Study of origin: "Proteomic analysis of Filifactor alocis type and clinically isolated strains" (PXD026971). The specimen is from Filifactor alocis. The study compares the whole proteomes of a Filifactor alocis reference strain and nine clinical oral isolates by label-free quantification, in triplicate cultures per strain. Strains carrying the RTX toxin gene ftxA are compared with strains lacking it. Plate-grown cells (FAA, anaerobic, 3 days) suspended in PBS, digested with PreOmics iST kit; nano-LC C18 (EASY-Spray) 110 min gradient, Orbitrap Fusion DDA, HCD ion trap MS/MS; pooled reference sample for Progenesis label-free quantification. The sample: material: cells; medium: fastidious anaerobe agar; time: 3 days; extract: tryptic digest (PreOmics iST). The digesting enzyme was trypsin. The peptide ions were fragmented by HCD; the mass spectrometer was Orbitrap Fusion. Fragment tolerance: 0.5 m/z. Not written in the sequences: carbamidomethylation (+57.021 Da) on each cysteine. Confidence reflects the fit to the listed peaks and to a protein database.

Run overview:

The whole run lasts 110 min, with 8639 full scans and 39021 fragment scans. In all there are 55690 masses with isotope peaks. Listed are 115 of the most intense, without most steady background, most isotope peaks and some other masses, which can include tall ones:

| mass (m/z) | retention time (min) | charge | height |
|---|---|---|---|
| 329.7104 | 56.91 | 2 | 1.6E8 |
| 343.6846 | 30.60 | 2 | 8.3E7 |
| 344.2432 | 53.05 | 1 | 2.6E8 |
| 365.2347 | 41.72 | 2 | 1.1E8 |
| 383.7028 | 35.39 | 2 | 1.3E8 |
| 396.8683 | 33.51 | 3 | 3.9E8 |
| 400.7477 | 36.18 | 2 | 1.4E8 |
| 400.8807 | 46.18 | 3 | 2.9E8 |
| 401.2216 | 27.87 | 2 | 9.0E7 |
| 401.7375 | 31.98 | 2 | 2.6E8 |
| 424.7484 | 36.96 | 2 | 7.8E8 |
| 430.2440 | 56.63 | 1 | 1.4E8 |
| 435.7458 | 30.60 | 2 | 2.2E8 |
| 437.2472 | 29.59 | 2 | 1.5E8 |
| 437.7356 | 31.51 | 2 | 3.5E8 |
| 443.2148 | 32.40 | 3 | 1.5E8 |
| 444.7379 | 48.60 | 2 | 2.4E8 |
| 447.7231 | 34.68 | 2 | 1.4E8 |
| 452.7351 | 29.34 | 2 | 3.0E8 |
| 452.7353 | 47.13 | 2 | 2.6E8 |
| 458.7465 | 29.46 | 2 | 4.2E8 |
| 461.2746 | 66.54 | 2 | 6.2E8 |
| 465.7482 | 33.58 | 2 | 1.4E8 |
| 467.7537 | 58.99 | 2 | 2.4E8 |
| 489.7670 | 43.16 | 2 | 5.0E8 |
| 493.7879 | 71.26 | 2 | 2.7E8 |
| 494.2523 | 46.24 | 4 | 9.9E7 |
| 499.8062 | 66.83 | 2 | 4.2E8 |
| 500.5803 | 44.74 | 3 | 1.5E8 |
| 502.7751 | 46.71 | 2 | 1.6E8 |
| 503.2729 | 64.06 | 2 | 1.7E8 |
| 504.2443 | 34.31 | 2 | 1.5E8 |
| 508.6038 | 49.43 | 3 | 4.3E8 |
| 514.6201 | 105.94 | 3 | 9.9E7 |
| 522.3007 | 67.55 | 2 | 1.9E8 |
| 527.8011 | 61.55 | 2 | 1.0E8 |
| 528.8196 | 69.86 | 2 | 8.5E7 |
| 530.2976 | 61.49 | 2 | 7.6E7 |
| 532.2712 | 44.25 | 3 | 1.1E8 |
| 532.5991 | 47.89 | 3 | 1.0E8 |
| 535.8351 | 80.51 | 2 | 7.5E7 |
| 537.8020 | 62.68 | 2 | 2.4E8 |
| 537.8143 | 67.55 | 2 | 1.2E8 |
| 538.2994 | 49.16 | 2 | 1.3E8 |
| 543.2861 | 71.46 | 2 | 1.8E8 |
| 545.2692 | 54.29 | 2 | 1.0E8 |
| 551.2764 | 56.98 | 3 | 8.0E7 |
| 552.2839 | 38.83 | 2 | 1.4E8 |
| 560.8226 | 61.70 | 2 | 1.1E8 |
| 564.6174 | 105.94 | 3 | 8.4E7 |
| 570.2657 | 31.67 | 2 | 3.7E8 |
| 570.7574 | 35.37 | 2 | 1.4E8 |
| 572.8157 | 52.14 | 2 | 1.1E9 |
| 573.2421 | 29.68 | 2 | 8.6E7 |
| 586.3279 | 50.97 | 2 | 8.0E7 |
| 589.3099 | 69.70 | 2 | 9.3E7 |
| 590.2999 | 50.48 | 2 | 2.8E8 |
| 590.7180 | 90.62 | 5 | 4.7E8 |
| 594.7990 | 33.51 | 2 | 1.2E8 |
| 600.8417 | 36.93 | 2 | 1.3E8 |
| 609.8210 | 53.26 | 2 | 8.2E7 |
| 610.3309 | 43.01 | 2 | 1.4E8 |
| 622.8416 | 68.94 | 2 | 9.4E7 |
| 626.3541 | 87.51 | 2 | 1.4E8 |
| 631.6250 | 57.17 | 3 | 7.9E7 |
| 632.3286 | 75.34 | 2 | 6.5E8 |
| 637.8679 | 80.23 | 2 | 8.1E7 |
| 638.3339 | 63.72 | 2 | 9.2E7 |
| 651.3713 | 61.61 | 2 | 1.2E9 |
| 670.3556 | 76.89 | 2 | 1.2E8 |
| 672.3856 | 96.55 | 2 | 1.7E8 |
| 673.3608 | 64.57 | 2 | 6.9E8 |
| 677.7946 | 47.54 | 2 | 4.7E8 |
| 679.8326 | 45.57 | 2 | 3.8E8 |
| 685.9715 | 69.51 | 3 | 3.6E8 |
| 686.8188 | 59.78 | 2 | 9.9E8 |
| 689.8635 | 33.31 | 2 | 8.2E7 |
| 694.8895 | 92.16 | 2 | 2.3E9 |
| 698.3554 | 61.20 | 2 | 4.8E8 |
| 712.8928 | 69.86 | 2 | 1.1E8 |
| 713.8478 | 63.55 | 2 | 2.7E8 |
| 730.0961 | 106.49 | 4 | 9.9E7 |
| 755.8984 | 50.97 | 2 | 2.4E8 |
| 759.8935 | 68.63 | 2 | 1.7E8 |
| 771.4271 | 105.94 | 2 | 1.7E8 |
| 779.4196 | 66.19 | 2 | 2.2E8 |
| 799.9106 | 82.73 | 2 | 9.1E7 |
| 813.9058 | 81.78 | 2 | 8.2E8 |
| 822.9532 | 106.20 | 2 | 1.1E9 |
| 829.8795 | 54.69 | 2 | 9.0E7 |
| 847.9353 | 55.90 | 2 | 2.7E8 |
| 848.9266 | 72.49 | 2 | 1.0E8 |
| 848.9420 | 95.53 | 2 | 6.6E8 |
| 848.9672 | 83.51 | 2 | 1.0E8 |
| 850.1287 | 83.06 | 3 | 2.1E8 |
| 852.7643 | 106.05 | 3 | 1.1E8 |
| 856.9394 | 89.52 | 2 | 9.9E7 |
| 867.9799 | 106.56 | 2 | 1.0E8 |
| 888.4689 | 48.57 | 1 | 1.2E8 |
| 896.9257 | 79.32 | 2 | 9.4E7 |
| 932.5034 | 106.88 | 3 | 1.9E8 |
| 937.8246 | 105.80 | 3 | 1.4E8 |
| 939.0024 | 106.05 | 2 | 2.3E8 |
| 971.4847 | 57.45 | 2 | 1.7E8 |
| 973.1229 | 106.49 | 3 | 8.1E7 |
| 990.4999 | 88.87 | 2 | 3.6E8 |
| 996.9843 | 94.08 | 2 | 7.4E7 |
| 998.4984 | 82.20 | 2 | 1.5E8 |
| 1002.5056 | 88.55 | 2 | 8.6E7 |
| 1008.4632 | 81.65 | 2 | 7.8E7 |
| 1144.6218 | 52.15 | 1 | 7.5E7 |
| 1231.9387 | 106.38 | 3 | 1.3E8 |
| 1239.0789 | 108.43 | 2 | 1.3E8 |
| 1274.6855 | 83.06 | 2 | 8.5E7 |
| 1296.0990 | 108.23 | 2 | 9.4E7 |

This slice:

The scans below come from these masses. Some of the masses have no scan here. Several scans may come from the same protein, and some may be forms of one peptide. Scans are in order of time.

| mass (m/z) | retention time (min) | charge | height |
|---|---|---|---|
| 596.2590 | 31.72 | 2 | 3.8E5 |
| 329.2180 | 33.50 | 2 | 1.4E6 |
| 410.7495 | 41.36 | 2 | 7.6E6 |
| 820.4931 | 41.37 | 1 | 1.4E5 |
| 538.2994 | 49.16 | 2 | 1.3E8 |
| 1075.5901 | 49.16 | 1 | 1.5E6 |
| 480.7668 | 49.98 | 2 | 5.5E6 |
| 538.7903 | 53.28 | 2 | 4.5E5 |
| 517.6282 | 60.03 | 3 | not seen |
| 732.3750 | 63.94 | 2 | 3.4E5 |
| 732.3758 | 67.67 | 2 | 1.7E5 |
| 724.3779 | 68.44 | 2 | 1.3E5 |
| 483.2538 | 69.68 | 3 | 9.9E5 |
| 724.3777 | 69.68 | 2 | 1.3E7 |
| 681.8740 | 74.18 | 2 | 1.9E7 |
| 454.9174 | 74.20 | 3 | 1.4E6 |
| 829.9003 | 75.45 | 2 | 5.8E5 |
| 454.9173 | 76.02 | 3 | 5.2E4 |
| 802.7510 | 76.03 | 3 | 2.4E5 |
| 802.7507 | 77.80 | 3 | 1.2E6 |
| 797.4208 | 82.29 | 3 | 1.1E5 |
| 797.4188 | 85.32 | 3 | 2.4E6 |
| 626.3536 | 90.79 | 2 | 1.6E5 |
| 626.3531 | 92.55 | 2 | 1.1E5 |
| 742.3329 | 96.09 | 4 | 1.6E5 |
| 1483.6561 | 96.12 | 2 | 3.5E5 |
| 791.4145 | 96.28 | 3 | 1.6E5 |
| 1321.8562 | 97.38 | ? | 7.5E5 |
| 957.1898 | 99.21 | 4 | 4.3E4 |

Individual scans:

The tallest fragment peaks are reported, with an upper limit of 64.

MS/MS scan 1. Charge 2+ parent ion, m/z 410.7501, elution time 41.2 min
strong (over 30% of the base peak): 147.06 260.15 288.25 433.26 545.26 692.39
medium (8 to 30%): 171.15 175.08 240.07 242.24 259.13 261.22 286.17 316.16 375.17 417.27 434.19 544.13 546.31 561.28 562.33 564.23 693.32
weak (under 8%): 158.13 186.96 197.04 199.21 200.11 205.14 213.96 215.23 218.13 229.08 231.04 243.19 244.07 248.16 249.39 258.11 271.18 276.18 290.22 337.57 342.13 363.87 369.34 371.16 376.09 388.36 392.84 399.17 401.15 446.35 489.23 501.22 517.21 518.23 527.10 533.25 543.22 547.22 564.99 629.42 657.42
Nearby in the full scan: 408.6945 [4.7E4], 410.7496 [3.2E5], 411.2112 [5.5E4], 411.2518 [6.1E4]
Annotation: y1 +K (147.06); y2 +I (260.15); y3 +D (375.17); y5 +GI (545.26); y6 +F (692.39); b2 +KF (276.18); b4 +GI (446.35); b5 +D (561.28); y2-H2O (242.24); b2-H2O (258.11); b2-NH3 (259.13); b3-NH3 (316.16); b5-H2O (543.22); a2 (248.16); b5 13C (562.33); y6 13C (693.32)
Call: KFGIDIK
Match confidence: highly likely

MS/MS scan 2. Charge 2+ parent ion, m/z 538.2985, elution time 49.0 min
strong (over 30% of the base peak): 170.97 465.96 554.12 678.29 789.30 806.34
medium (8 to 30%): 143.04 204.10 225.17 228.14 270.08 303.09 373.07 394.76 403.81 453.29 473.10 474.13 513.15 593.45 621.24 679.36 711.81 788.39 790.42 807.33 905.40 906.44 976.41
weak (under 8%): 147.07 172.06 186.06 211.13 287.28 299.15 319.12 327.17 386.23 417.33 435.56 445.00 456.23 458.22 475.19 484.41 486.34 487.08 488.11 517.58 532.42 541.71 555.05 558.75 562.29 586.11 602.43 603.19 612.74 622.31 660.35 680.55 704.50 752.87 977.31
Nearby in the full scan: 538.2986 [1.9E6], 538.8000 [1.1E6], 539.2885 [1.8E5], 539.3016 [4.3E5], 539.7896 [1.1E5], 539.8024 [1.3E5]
Annotation: y1 +K (147.07); y2 +G (204.10); y3 +V (303.09); y5 +GN (474.13); y6 +F (621.24); y7 +G (678.29); y8 +Q (806.34); y8^2+ (403.81); y9 +V (905.40); y9^2+ (453.29); y10 +A (976.41); b2 +VA (170.97); b3 +V (270.08); y2-H2O (186.06); y8-NH3 (789.30); a2 (143.04); y5 13C (475.19); y6 13C (622.31); y7 13C (679.36); y8-NH3 13C (790.42); y8 13C (807.33); y9 13C (906.44); y10 13C (977.31)
Call: VAVQGFGNVGK
Match confidence: almost certain

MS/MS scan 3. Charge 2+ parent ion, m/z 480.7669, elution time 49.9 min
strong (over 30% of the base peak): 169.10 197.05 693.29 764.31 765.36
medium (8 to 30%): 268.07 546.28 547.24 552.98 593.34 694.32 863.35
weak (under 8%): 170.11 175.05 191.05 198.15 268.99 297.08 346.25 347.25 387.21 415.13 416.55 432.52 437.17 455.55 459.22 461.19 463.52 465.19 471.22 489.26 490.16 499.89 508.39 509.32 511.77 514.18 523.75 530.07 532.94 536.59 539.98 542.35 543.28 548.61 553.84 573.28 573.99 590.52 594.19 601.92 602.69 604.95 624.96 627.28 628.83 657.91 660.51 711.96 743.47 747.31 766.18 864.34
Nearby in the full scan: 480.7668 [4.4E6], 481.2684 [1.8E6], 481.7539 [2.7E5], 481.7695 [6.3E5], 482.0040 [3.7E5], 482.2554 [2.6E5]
Annotation: y1 +R (175.05); y5 (489.26); y6 +G (546.28); y7 +F (693.29); y7^2+ (347.25); y8 +A (764.31); y9 +V (863.35); b2 +PV (197.05); b3 +A (268.07); a2 (169.10); a4 (387.21); y5 13C (490.16); y6 13C (547.24); y7 13C (694.32); y8 13C (765.36); y9 13C (864.34)
Call: PVAFGGSLGR
Match confidence: almost certain

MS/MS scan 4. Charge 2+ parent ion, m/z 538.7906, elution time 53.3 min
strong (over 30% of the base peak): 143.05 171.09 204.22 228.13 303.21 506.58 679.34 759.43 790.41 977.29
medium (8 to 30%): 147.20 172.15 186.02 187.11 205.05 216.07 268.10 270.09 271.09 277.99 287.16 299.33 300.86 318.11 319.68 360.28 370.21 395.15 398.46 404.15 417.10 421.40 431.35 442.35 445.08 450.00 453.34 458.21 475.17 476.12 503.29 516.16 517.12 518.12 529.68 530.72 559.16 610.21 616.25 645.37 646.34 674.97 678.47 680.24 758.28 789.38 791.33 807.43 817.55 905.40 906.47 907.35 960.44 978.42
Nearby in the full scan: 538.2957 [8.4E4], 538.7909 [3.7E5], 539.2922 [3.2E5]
Relative to scan 2, the neutral mass is about 0.98 Da heavier. Recurring here: that scan's b2, b3, y1, y2 and y3.
Annotation: y1 +K (147.20); y2 +G (204.22); y3 +V (303.21); y5 +GN(+0.98) (475.17); y7 +GF (679.34); y8 +Q (807.43); y9 +V (906.47); b2 +VA (171.09); b3 +V (270.09); y5-NH3 (458.21); y8-NH3 (790.41); y10-NH3 (960.44); a2 (143.05); a4 (370.21); p-H2O^2+ (529.68); y5 13C (476.12); y7 13C (680.24); y8-NH3 13C (791.33)
Call: VAVQGFGN(+0.98)VGK
Match confidence: highly likely

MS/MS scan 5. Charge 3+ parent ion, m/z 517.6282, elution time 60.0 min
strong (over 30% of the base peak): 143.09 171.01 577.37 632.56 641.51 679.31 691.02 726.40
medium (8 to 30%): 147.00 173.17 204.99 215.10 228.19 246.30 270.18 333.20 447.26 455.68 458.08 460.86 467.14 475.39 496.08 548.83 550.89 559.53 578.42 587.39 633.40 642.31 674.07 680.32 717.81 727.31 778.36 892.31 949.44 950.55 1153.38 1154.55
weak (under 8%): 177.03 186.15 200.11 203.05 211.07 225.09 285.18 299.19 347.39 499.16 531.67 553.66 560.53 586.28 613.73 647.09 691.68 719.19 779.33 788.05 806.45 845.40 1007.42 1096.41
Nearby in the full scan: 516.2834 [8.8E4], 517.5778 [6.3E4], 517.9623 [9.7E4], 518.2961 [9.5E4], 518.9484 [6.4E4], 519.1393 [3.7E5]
Compared with scan 2, the neutral mass is about 475.28 Da heavier. Shared peaks include scan 2's b2, b3 and y1. Moved by the same mass, divided by the ion's charge: scan 2's y2 to 679.31 (y6 here), y3 to 778.36 (y7 here), y5 to 949.44 (y9 here), y6 to 1096.41 (y10 here), y8^2+ to 641.51 (y12^2+ here).
Annotation: y1 +K (147.00); y6 (679.31); y7 +V (778.36); y8 +N (892.31); y8^2+ (447.26); y9 +G (949.44); y9^2+ (475.39); y10 +F (1096.41); y10^2+ (548.83); y11^2+ +G (577.37); y12^2+ +Q (641.51); y13^2+ +V (691.02); y13^3+ (460.86); y14^2+ +A (726.40); b2 +VA (171.01); b3 +V (270.18); a2 (143.09); b5^2+ or y2-H2O (228.19); y14-NH3^2+ or y14-H2O^2+ (717.81); y6 13C (680.32); y9 13C (950.55)
Call: VAVQGFGNVGKFTVK
Match confidence: almost certain

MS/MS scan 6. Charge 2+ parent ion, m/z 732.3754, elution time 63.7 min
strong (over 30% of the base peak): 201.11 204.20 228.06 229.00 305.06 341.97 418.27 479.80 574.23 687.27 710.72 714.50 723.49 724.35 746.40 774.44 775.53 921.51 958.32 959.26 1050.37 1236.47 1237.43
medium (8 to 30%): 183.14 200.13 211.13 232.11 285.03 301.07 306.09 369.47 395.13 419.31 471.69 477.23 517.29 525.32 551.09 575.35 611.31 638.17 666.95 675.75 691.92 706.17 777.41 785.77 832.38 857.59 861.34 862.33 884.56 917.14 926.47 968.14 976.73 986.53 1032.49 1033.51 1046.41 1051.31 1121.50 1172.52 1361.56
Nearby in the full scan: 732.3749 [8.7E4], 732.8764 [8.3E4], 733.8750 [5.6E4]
Annotation: y2 +GK (204.20); y3 +T (305.06); y4 +I (418.27); y5 +V (517.29); y6 +G (574.23); y7 +I (687.27); y8 +S (774.44); y9 +M(+15.99) (921.51); y10 +E (1050.37); y12 +GE (1236.47); y13^2+ +N (675.75); b2 +LN (228.06); b3 +G (285.03); b7 (777.41); b10 +IGV (1046.41); y10-H2O (1032.49); b2-NH3 (211.13); a2 (200.13); p-H2O^2+ (723.49); y4 13C (419.31); y6 13C (575.35); y8 13C (775.53); y10-H2O 13C (1033.51); y10 13C (1051.31); y12 13C (1237.43)
Call: LNGEEM(+15.99)SIGVITGK
Match confidence: almost certain

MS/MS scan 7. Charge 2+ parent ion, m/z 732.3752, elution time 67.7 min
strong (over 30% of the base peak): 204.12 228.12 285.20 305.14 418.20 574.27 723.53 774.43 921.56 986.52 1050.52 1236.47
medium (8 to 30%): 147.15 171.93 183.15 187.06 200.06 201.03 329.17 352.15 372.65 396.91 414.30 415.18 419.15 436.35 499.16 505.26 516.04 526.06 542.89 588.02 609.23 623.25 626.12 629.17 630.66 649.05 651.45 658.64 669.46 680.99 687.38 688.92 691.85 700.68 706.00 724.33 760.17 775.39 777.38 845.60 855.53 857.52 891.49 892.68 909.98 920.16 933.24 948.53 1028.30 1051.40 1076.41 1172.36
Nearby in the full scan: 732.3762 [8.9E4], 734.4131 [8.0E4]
The same precursor as scan 6, but 4 min later. Recurring here: that scan's y3, y4, y6, y7, y8, y9, y10 and y12.
Annotation: y1 +K (147.15); y2 +G (204.12); y3 +T (305.14); y4 +I (418.20); y6 +GV (574.27); y7 +I (687.38); y8 +S (774.43); y9 +M(+15.99) (921.56); y10 +E (1050.52); y12 +GE (1236.47); b2 +LN (228.12); b3 +G (285.20); b4 +E (414.30); b7 +EM(+15.99)S (777.38); y2-NH3 (187.06); b7-NH3 (760.17); a2 (200.06); p-H2O^2+ (723.53); y4 13C (419.15); y8 13C (775.39); y10 13C (1051.40)
Call: LNGEEM(+15.99)SIGVITGK
Match confidence: almost certain

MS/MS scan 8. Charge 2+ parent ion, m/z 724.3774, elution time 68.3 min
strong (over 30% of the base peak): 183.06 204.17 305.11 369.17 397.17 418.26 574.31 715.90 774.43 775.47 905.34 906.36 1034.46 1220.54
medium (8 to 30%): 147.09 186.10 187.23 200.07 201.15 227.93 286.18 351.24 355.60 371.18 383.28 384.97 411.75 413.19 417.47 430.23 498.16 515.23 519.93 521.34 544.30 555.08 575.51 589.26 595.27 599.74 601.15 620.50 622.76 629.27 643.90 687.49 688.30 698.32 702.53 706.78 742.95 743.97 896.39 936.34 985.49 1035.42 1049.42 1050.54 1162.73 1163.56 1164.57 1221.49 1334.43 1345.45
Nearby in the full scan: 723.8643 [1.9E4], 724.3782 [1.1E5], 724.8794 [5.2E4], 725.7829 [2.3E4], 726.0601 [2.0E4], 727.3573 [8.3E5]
Relative to scan 7, the neutral mass is about 16.00 Da lighter. The peaks in common include that scan's y1, y2, y3, y4, y6, y7 and y8. Shifted by that mass: scan 7's y9 to 905.34, y10 to 1034.46, y12 to 1220.54.
Annotation: y1 +K (147.09); y2 +G (204.17); y3 +T (305.11); y4 +I (418.26); y6 +GV (574.31); y7 +I (687.49); y8 +S (774.43); y9 +M (905.34); y10 +E (1034.46); y11 +E (1163.56); y12 +G (1220.54); y2-H2O (186.10); b4-NH3 (397.17); a2 (200.07); a5 (515.23); y8 13C (775.47); y9 13C (906.36); y10 13C (1035.42); y11 13C (1164.57); y12 13C (1221.49)
Call: LNGEEMSIGVITGK
Match confidence: almost certain

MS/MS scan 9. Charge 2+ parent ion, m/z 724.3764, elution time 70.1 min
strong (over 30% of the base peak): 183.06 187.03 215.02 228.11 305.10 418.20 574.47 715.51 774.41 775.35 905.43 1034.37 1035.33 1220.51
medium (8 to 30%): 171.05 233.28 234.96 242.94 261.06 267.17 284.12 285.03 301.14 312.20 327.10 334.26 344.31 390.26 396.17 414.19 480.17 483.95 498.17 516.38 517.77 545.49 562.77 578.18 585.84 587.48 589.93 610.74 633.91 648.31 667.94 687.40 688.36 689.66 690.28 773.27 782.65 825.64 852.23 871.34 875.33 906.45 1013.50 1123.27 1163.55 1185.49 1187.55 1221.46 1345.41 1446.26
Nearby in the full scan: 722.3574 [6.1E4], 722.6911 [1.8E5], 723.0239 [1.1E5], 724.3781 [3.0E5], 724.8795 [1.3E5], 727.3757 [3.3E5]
Same precursor as scan 8, but 2 min later. Recurring here: that scan's y4, y6, y7, y8, y9, y10, y11 and y12.
Annotation: y3 +TGK (305.10); y4 +I (418.20); y6 +GV (574.47); y7 +I (687.40); y7^2+ (344.31); y8 +S (774.41); y9 +M (905.43); y10 +E (1034.37); y10^2+ (517.77); y11 +E (1163.55); y12 +G (1220.51); y12^2+ (610.74); y13^2+ +N (667.94); b2 +LN (228.11); b3 +G (285.03); b4 +E (414.19); y2-NH3 (187.03); b3-H2O (267.17); b4-H2O (396.17); b10-NH3 (1013.50); p-H2O^2+ (715.51); y8 13C (775.35); y9 13C (906.45); y10 13C (1035.33); y12 13C (1221.46)
Call: LNGEEMSIGVITGK
Match confidence: almost certain

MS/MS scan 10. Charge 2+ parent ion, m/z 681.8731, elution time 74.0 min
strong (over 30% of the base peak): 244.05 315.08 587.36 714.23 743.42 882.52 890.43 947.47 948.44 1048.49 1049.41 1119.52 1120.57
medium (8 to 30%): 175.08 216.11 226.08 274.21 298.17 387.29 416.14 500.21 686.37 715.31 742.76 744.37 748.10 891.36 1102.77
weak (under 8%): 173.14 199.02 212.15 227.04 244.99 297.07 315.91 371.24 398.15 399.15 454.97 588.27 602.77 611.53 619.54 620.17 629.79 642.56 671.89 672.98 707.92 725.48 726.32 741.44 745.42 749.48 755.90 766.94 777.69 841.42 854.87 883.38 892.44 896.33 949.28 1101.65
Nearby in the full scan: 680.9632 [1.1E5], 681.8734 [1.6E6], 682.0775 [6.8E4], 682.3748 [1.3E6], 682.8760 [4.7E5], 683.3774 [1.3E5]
Annotation: y1 +R (175.08); y2 +V (274.21); y3 +I (387.29); y4 +I (500.21); y5 +S (587.36); y6 +V (686.37); y7 +G (743.42); y8 +F (890.43); y9 +G (947.47); y10 +T (1048.49); y11 +A (1119.52); b2 +NE (244.05); b3 +A (315.08); b4 +T (416.14); b6 +GF (620.17); y7-H2O (725.48); y7-NH3 (726.32); y11-H2O (1101.65); b2-H2O (226.08); b3-H2O (297.07); b3-NH3 (298.17); b4-H2O (398.15); a2 (216.11); p-H2O^2+ (672.98); y5 13C (588.27); y7 13C (744.37); y8 13C (891.36); y9 13C (948.44); y10 13C (1049.41); y11 13C (1120.57)
Call: NEATGFGVSIIVR
Match confidence: almost certain

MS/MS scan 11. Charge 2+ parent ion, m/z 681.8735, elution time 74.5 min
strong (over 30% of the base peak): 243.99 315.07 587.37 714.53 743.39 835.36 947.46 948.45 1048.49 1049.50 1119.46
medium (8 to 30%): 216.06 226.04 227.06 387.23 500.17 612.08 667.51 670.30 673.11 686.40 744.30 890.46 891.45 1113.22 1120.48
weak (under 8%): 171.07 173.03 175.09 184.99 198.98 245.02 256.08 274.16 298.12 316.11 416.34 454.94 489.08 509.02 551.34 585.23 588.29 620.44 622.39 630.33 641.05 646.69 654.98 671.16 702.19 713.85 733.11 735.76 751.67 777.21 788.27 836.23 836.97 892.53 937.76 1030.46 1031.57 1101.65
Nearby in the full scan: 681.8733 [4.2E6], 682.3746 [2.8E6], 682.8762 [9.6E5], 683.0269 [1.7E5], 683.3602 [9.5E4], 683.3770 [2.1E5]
Same precursor as scan 10 and at about the same time. Shared peaks include that scan's y4, y5, y6, y7, y8, y9, y10 and y11.
Annotation: y1 +R (175.09); y2 +V (274.16); y3 +I (387.23); y4 +I (500.17); y5 +S (587.37); y6 +V (686.40); y7 +G (743.39); y8 +F (890.46); y9 +G (947.46); y10 +T (1048.49); y11 +A (1119.46); b2 +NE (243.99); b3 +A (315.07); y2-H2O (256.08); y10-H2O (1030.46); y11-H2O (1101.65); b2-H2O (226.04); b3-NH3 (298.12); a2 (216.06); p-H2O^2+ (673.11); y5 13C (588.29); y7 13C (744.30); y8 13C (891.45); y9 13C (948.45); y10 13C (1049.50); y11 13C (1120.48)
Call: NEATGFGVSIIVR
Match confidence: almost certain

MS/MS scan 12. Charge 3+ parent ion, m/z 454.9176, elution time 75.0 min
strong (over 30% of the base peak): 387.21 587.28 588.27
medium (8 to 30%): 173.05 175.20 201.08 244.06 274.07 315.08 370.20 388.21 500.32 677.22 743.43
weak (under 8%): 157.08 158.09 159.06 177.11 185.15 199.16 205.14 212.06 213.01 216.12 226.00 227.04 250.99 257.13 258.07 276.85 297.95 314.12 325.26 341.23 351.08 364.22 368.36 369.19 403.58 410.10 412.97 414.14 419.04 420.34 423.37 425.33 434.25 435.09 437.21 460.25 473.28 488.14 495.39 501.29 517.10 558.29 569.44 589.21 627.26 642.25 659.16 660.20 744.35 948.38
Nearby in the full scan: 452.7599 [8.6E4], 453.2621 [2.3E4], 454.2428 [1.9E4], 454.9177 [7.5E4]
The same neutral mass as scan 10, in a different charge state. The peaks in common include scan 10's b2, b3, y1, y2, y3, y4, y5 and y7.
Annotation: y1 +R (175.20); y2 +V (274.07); y3 +I (387.21); y4 +I (500.32); y5 +S (587.28); y7 +GV (743.43); b2 +NE (244.06); b3 +A (315.08); b5 +TG (473.28); b7 +FG (677.22); y1-H2O (157.08); y2-NH3 (257.13); y3-NH3 (370.20); b2-H2O (226.00); b2-NH3 (227.04); a2 (216.12); y3 13C (388.21); y4 13C (501.29); y5 13C (588.27); y7 13C (744.35)
Call: NEATGFGVSIIVR
Match confidence: almost certain

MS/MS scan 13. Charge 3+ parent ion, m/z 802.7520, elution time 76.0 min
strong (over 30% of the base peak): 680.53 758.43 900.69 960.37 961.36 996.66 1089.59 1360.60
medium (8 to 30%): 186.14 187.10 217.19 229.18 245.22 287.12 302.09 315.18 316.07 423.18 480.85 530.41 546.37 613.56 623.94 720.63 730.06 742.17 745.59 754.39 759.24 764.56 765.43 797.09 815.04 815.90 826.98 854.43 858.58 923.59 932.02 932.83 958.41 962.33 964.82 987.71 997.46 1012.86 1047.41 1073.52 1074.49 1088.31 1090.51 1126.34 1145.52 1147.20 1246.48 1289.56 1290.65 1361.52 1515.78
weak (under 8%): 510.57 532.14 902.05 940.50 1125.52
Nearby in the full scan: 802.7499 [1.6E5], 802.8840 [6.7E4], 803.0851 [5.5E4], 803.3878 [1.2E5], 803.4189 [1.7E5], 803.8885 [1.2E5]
Against scan 9, the neutral mass is about 958.50 Da heavier. Moved by the same mass, divided by the ion's charge: scan 9's y10^2+ to 996.66 (y20^2+ here), y12^2+ to 1089.59 (y22^2+ here), y13^2+ to 1147.20 (y23^2+ here).
Annotation: y5^2+ (245.22); y6 +G (546.37); y8 +AF (764.56); y10 +PV (960.37); y10^2+ (480.85); y12 +GK (1145.52); y13^2+ +T (623.94); y14^2+ +I (680.53); y15^2+ +V (730.06); y16 +G (1515.78); y16^2+ (758.43); y17^2+ +I (815.04); y18^2+ +S (858.58); y19^2+ +M(+15.99) (932.02); y20^2+ +E (996.66); y22^2+ +GE (1089.59); y23^2+ +N(+0.98) (1147.20); b2 +LN(+0.98) (229.18); b10 (1047.41); b22^2+ (1088.31); y20-H2O^2+ or b20^2+ (987.71); p-H2O^3+ (797.09); y10 13C (961.36)
Call: LN(+0.98)GEEM(+15.99)SIGVITGKPVAFGGSLGR
Match confidence: almost certain

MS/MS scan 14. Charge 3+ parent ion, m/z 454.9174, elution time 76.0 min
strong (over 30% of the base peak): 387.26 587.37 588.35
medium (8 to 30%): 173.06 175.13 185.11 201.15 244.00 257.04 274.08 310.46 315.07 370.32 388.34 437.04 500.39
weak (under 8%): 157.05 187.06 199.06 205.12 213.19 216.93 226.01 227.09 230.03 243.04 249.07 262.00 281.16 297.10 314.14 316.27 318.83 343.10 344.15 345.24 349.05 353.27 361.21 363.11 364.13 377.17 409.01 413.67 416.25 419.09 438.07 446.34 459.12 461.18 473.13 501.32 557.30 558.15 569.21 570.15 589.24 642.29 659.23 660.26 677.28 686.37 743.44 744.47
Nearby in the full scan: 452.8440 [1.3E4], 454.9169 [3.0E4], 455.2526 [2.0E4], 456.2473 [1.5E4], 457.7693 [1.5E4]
The same precursor as scan 12. Recurring here: scan 12's b5, b7, y1, y2, y3, y4, y5 and y7.
Annotation: y1 +R (175.13); y2 +V (274.08); y3 +I (387.26); y4 +I (500.39); y5 +S (587.37); y6 +V (686.37); y7 +G (743.44); b2 +NE (244.00); b3 +A (315.07); b4 +T (416.25); b5 +G (473.13); b6^2+ +F (310.46); b7 +G (677.28); y1-H2O (157.05); y2-NH3 (257.04); b2-H2O (226.01); b3-H2O (297.10); y3 13C (388.34); y4 13C (501.32); y5 13C (588.35)
Call: NEATGFGVSIIVR
Match confidence: almost certain

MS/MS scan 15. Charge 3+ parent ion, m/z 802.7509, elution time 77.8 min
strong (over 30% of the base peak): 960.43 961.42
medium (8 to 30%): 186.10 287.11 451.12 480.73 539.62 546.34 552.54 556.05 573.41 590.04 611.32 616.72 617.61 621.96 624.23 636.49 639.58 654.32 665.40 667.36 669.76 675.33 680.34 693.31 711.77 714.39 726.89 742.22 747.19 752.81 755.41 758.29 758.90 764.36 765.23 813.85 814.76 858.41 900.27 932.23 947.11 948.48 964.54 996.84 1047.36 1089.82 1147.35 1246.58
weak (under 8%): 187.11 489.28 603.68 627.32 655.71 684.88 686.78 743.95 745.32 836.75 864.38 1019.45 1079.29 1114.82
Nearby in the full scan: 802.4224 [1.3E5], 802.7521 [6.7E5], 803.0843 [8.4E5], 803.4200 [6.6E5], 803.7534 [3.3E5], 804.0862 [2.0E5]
Same precursor as scan 13, but 2 min later. The peaks in common include that scan's y13^2+, y14^2+, y16^2+, y18^2+, y19^2+, y20^2+, y22^2+ and y23^2+.
Annotation: y5 (489.28); y6 +G (546.34); y7 +F (693.31); y8 +A (764.36); y10 +PV (960.43); y10^2+ (480.73); y12^2+ +GK (573.41); y13 +T (1246.58); y13^2+ (624.23); y14^2+ +I (680.34); y16^2+ +GV (758.29); y18^2+ +SI (858.41); y19^2+ +M(+15.99) (932.23); y20^2+ +E (996.84); y22^2+ +GE (1089.82); y22^3+ (726.89); y23^2+ +N(+0.98) (1147.35); b9 (948.48); b10 +V (1047.36); y7-H2O (675.33); a10 (1019.45); y10 13C (961.42)
Call: LN(+0.98)GEEM(+15.99)SIGVITGKPVAFGGSLGR
Match confidence: highly likely

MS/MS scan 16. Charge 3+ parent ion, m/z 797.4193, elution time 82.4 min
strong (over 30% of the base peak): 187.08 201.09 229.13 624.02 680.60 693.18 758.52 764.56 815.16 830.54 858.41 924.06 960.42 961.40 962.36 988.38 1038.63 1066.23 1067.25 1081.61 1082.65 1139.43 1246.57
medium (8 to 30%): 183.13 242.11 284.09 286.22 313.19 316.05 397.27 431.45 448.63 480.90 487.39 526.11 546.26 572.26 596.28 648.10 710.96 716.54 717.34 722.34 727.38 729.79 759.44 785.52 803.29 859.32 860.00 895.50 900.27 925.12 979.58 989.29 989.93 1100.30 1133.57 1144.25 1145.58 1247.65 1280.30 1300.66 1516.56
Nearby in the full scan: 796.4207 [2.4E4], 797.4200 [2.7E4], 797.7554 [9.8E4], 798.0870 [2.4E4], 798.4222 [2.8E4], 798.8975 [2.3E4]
Relative to scan 15, this peptide measures about 15.99 Da lighter. The peaks in common include that scan's y6, y7, y10, y13, y13^2+, y14^2+, y16^2+ and y18^2+. Shifted by that mass, divided by the ion's charge: scan 15's y19^2+ to 924.06, y20^2+ to 988.38, y22^2+ to 1081.61, y23^2+ to 1139.43.
Annotation: y6 (546.26); y7 +F (693.18); y10 +PVA (960.42); y12 +GK (1145.58); y13 +T (1246.57); y13^2+ (624.02); y14^2+ +I (680.60); y15^2+ +V (729.79); y16^2+ +G (758.52); y17^2+ +I (815.16); y18^2+ +S (858.41); y19^2+ +M (924.06); y20^2+ +E (988.38); y22^2+ +GE (1081.61); y23^2+ +N(+0.98) (1139.43); b2 +LN(+0.98) (229.13); b3 +G (286.22); b5-H2O (526.11); a2 (201.09); b15^2+ or y8 (764.56); y20-H2O^2+ or b20^2+ (979.58); y13 13C (1247.65)
Call: LN(+0.98)GEEMSIGVITGKPVAFGGSLGR
Match confidence: almost certain

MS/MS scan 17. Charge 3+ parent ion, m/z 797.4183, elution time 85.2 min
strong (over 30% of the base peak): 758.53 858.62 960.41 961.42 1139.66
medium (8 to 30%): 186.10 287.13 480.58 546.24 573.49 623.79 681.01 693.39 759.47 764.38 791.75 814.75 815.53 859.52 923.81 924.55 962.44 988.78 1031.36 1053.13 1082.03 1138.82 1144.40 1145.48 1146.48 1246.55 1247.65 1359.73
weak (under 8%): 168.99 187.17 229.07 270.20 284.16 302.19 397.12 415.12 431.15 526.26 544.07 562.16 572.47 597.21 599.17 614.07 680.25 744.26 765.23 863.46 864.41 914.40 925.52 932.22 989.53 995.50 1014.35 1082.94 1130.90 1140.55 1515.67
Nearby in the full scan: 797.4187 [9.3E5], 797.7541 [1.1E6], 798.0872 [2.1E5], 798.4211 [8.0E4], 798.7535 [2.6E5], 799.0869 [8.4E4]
Same precursor as scan 16, but 3 min later. Recurring here: that scan's y13^2+, y14^2+, y16^2+, y17^2+, y18^2+, y19^2+, y20^2+ and y22^2+.
Annotation: y6 (546.24); y7 +F (693.39); y8 +A (764.38); y9 +V (863.46); y10 +P (960.41); y12 +GK (1145.48); y12^2+ (573.49); y13 +T (1246.55); y13^2+ (623.79); y14 +I (1359.73); y14^2+ (680.25); y16 +GV (1515.67); y16^2+ (758.53); y17^2+ +I (814.75); y18^2+ +S (858.62); y19^2+ +M (923.81); y20^2+ +E (988.78); y21^2+ +E (1053.13); y22^2+ +G (1082.03); y23^2+ +N(+0.98) (1138.82); b2 +LN(+0.98) (229.07); b4 +GE (415.12); b5 +E (544.07); b9 (932.22); b10 +V (1031.36); b11 +I (1144.40); b4-H2O (397.12); b5-H2O (526.26); b7-H2O (744.26); y8 13C (765.23); y10 13C (961.42); y12 13C (1146.48); y13 13C (1247.65)
Call: LN(+0.98)GEEMSIGVITGKPVAFGGSLGR
Match confidence: almost certain

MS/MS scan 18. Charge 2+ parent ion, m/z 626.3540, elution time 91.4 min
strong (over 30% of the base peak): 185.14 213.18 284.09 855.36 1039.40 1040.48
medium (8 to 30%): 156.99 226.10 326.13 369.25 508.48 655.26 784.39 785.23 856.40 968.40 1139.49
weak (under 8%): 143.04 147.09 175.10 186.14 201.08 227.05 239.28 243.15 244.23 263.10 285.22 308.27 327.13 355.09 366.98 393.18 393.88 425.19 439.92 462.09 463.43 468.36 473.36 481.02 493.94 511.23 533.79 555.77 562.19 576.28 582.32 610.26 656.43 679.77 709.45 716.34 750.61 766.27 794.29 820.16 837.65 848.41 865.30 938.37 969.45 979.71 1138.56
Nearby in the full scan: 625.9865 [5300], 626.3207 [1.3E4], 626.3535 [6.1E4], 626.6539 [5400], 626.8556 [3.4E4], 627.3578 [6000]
Annotation: y1 +K (147.09); y3 +FV (393.18); y4 +D (508.48); y5 +F (655.26); y6 +E (784.39); y7 +A (855.36); y8 +L (968.40); y9 +A (1039.40); y10 +V (1138.56); b2 +IV (213.18); b3 +A (284.09); b5 +LA (468.36); y6-H2O (766.27); a2 (185.14); a4 (369.25); a7 (716.34); y5 13C (656.43); y6 13C (785.23); y7 13C (856.40); y8 13C (969.45); y9 13C (1040.48)
Call: IVALAEFDFVK
Match confidence: almost certain

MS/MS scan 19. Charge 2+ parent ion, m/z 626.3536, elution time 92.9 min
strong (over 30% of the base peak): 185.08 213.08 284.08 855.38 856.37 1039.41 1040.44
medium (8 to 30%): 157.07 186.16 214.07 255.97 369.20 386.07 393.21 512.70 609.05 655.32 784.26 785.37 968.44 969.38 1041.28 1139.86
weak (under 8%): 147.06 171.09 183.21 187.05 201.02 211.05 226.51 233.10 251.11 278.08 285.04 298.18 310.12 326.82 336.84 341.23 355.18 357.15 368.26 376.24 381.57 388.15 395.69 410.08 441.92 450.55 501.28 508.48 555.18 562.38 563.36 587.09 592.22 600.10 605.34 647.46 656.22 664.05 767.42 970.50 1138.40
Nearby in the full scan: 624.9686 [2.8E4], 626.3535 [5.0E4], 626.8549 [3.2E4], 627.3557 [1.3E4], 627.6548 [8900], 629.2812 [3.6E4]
The same precursor as scan 18, but 2 min later. Recurring here: that scan's b3, y1, y3, y5, y6, y7, y8 and y9.
Annotation: y1 +K (147.06); y3 +FV (393.21); y5 +FD (655.32); y6 +E (784.26); y7 +A (855.38); y8 +L (968.44); y9 +A (1039.41); b2 +IV (213.08); b3 +A (284.08); y3-NH3 (376.24); a2 (185.08); a4 (369.20); y8 13C (969.38); y9 13C (1040.44)
Call: IVALAEFDFVK
Match confidence: almost certain

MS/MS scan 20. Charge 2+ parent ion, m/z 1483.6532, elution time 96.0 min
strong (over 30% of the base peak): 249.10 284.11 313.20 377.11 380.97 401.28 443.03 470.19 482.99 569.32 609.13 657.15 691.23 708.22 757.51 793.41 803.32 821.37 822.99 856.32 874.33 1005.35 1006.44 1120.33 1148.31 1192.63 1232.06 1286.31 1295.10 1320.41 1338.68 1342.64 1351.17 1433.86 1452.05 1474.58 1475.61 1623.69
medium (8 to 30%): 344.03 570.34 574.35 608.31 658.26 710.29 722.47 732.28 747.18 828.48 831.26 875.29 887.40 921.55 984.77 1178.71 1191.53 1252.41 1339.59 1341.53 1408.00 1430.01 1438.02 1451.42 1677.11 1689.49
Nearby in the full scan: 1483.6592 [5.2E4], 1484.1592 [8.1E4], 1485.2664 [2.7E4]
Annotation: y2 +HK (284.11); y4 +AD (470.19); y5 +V (569.32); y6 +Y (732.28); y7 +A (803.32); y8 +A (874.33); y9 +M (1005.35); y10 +D (1120.33); y11 +A (1191.53); y12 +F (1338.68); y15 +GLD (1623.69); y23^2+ (1295.10); b2 +TM(+15.99) (249.10); b3 +Q (377.11); b6 +PYA (708.22); b7 +I (821.37); b11 (1342.64); b6-NH3 (691.23); y5 13C (570.34); y8 13C (875.29); y12 13C (1339.59)
Call: TM(+15.99)QPYAIYNEDGLDFADMAAYVADHK via the M+1 peak
Match confidence: almost certain

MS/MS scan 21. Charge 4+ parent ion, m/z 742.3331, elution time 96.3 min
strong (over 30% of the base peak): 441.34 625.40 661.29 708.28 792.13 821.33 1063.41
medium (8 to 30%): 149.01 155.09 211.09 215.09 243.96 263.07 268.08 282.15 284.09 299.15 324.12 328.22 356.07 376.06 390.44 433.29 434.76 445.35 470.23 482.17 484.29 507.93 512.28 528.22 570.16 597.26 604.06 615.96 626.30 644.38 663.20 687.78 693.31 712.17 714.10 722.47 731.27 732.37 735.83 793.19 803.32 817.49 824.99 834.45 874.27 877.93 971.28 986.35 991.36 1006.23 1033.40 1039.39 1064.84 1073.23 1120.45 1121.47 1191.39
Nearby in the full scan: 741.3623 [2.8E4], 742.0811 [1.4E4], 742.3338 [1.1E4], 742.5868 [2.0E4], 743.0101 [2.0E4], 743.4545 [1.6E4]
Annotation: y2 +HK (284.09); y4 +AD (470.23); y7 +AYV (803.32); y8 +A (874.27); y10 +DM (1120.45); y11 +A (1191.39); y18^2+ (991.36); y18^3+ (661.29); b6 (708.28); b7 +I (821.33); y19^2+ or b19-H2O^2+ (1073.23)
Call: TM(+15.99)QPYAIYNEDGLDFADMAAYVADHK via the M+1 peak
Match confidence: more likely than not
Other possibilities: TMQPYAIYNEDGLDFADM(+15.99)AAYVADHK via the M+1 peak - less likely
Same sequence; the site is what is uncertain.

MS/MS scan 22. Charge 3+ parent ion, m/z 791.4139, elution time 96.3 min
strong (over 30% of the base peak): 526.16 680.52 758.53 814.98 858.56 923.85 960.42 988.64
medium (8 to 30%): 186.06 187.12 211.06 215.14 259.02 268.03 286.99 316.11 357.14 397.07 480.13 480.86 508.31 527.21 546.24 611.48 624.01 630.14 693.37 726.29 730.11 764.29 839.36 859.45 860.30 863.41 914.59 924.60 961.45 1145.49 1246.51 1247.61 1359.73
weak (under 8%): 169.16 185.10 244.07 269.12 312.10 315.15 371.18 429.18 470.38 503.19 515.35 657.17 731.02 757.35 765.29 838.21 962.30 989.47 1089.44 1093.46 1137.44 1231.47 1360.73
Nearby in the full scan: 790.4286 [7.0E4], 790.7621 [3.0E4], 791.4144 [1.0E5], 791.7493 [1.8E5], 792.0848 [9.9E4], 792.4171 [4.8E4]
Compared with scan 17, this peptide measures about 18.01 Da lighter. Shared peaks include that scan's y13^2+, y14, y14^2+, y16^2+, y17^2+, y18^2+, y19^2+ and y20^2+. Shifted by that mass: scan 17's b2 to 211.06, b4 to 397.07, b5 to 526.16.
Annotation: y6 (546.24); y7 +F (693.37); y8 +A (764.29); y9 +V (863.41); y10 +P (960.42); y10^2+ (480.86); y12 +GK (1145.49); y13 +T (1246.51); y13^2+ (624.01); y14 +I (1359.73); y14^2+ (680.52); y15^2+ +V (730.11); y16^2+ +G (758.53); y17^2+ +I (814.98); y18^2+ +S (858.56); y19^2+ +M (923.85); y20^2+ +E (988.64); b2 +LN(-17.03) (211.06); b3 +G (268.03); b4 +E (397.07); b5 +E (526.16); b6 +M (657.17); b8^2+ +SI (429.18); y2-NH3 (215.14); b7-H2O (726.29); b8-H2O (839.36); b5 13C (527.21); y10 13C (961.45); y13 13C (1247.61); y14 13C (1360.73)
Call: LN(-17.03)GEEMSIGVITGKPVAFGGSLGR
Match confidence: more likely than not

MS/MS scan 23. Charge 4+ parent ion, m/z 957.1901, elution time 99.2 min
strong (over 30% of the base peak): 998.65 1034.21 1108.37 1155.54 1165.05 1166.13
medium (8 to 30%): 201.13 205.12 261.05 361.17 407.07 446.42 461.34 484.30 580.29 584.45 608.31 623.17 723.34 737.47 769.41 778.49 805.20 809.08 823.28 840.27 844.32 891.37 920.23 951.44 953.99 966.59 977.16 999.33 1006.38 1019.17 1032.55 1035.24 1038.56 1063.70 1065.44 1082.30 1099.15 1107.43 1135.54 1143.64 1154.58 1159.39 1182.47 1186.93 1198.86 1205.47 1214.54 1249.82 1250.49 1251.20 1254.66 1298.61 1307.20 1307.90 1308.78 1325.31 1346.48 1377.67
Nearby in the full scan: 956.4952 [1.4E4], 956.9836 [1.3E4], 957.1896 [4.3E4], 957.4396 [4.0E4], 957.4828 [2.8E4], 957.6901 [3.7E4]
Annotation: y3 +YPK (407.07); y9^2+ (580.29); y17^2+ (998.65); y18^2+ +A (1034.21); y19^2+ +F (1107.43); y20^2+ +D (1165.05); y22^2+ +GL (1250.49); y23^2+ +D (1307.90); y30^3+ (1155.54); b3 +TMQ (361.17); b7 (805.20); b9 +YN (1082.30); b18^2+ (1038.56); b8-NH3 (951.44); a2 (205.12); a11 or y23-H2O^2+ (1298.61)
Call: TMQPYAIYNEDGLDFADMAAYVADHKVLCDYPK via the M+1 peak
Match confidence: highly likely

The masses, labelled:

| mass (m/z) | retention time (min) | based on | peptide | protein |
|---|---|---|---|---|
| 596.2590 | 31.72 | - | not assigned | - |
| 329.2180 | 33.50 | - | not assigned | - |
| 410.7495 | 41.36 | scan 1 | KFGIDIK | gluD |
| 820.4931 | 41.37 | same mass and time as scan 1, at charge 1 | KFGIDIK | gluD |
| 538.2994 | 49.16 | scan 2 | VAVQGFGNVGK | gluD |
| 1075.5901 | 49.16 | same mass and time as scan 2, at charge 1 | VAVQGFGNVGK | gluD |
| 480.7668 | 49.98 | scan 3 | PVAFGGSLGR | gluD |
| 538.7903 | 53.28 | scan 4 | VAVQGFGN(+0.98)VGK | gluD |
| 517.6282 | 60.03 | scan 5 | VAVQGFGNVGKFTVK | gluD |
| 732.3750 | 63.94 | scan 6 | LNGEEM(+15.99)SIGVITGK | gluD |
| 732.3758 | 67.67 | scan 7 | LNGEEM(+15.99)SIGVITGK | gluD |
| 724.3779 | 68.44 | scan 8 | LNGEEMSIGVITGK | gluD |
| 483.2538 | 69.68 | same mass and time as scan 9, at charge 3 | LNGEEMSIGVITGK | gluD |
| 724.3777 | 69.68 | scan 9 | LNGEEMSIGVITGK | gluD |
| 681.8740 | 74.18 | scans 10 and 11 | NEATGFGVSIIVR | gluD |
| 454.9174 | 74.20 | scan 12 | NEATGFGVSIIVR | gluD |
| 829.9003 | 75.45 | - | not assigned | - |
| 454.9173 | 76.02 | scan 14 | NEATGFGVSIIVR | gluD |
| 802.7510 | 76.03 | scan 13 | LN(+0.98)GEEM(+15.99)SIGVITGKPVAFGGSLGR | gluD |
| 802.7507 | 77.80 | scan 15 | LN(+0.98)GEEM(+15.99)SIGVITGKPVAFGGSLGR | gluD |
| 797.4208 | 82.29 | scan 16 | LN(+0.98)GEEMSIGVITGKPVAFGGSLGR | gluD |
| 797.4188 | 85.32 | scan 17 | LN(+0.98)GEEMSIGVITGKPVAFGGSLGR | gluD |
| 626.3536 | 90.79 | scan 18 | IVALAEFDFVK | gluD |
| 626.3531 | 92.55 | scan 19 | IVALAEFDFVK | gluD |
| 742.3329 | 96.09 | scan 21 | TM(+15.99)QPYAIYNEDGLDFADMAAYVADHK via the M+1 peak (uncertain) | gluD, if the peptide is right |
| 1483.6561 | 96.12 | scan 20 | TM(+15.99)QPYAIYNEDGLDFADMAAYVADHK via the M+1 peak | gluD |
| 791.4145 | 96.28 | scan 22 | LN(-17.03)GEEMSIGVITGKPVAFGGSLGR (uncertain) | gluD, if the peptide is right |
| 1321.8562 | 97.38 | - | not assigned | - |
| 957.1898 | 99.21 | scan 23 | TMQPYAIYNEDGLDFADMAAYVADHKVLCDYPK via the M+1 peak | gluD |

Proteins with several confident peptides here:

- Scans 1, 2, 3, 4, 5, 6, 7, 8, 9, 10, 11, 12, 13, 14, 15, 16, 17, 18, 19, 20 and 23: 10 peptides of Glutamate dehydrogenase (gluD, D6GU59). These scans cover residues 164-200, 205-211, 215-229 and 238-281 of its 423 residues. Scans 21 and 22 may belong here too.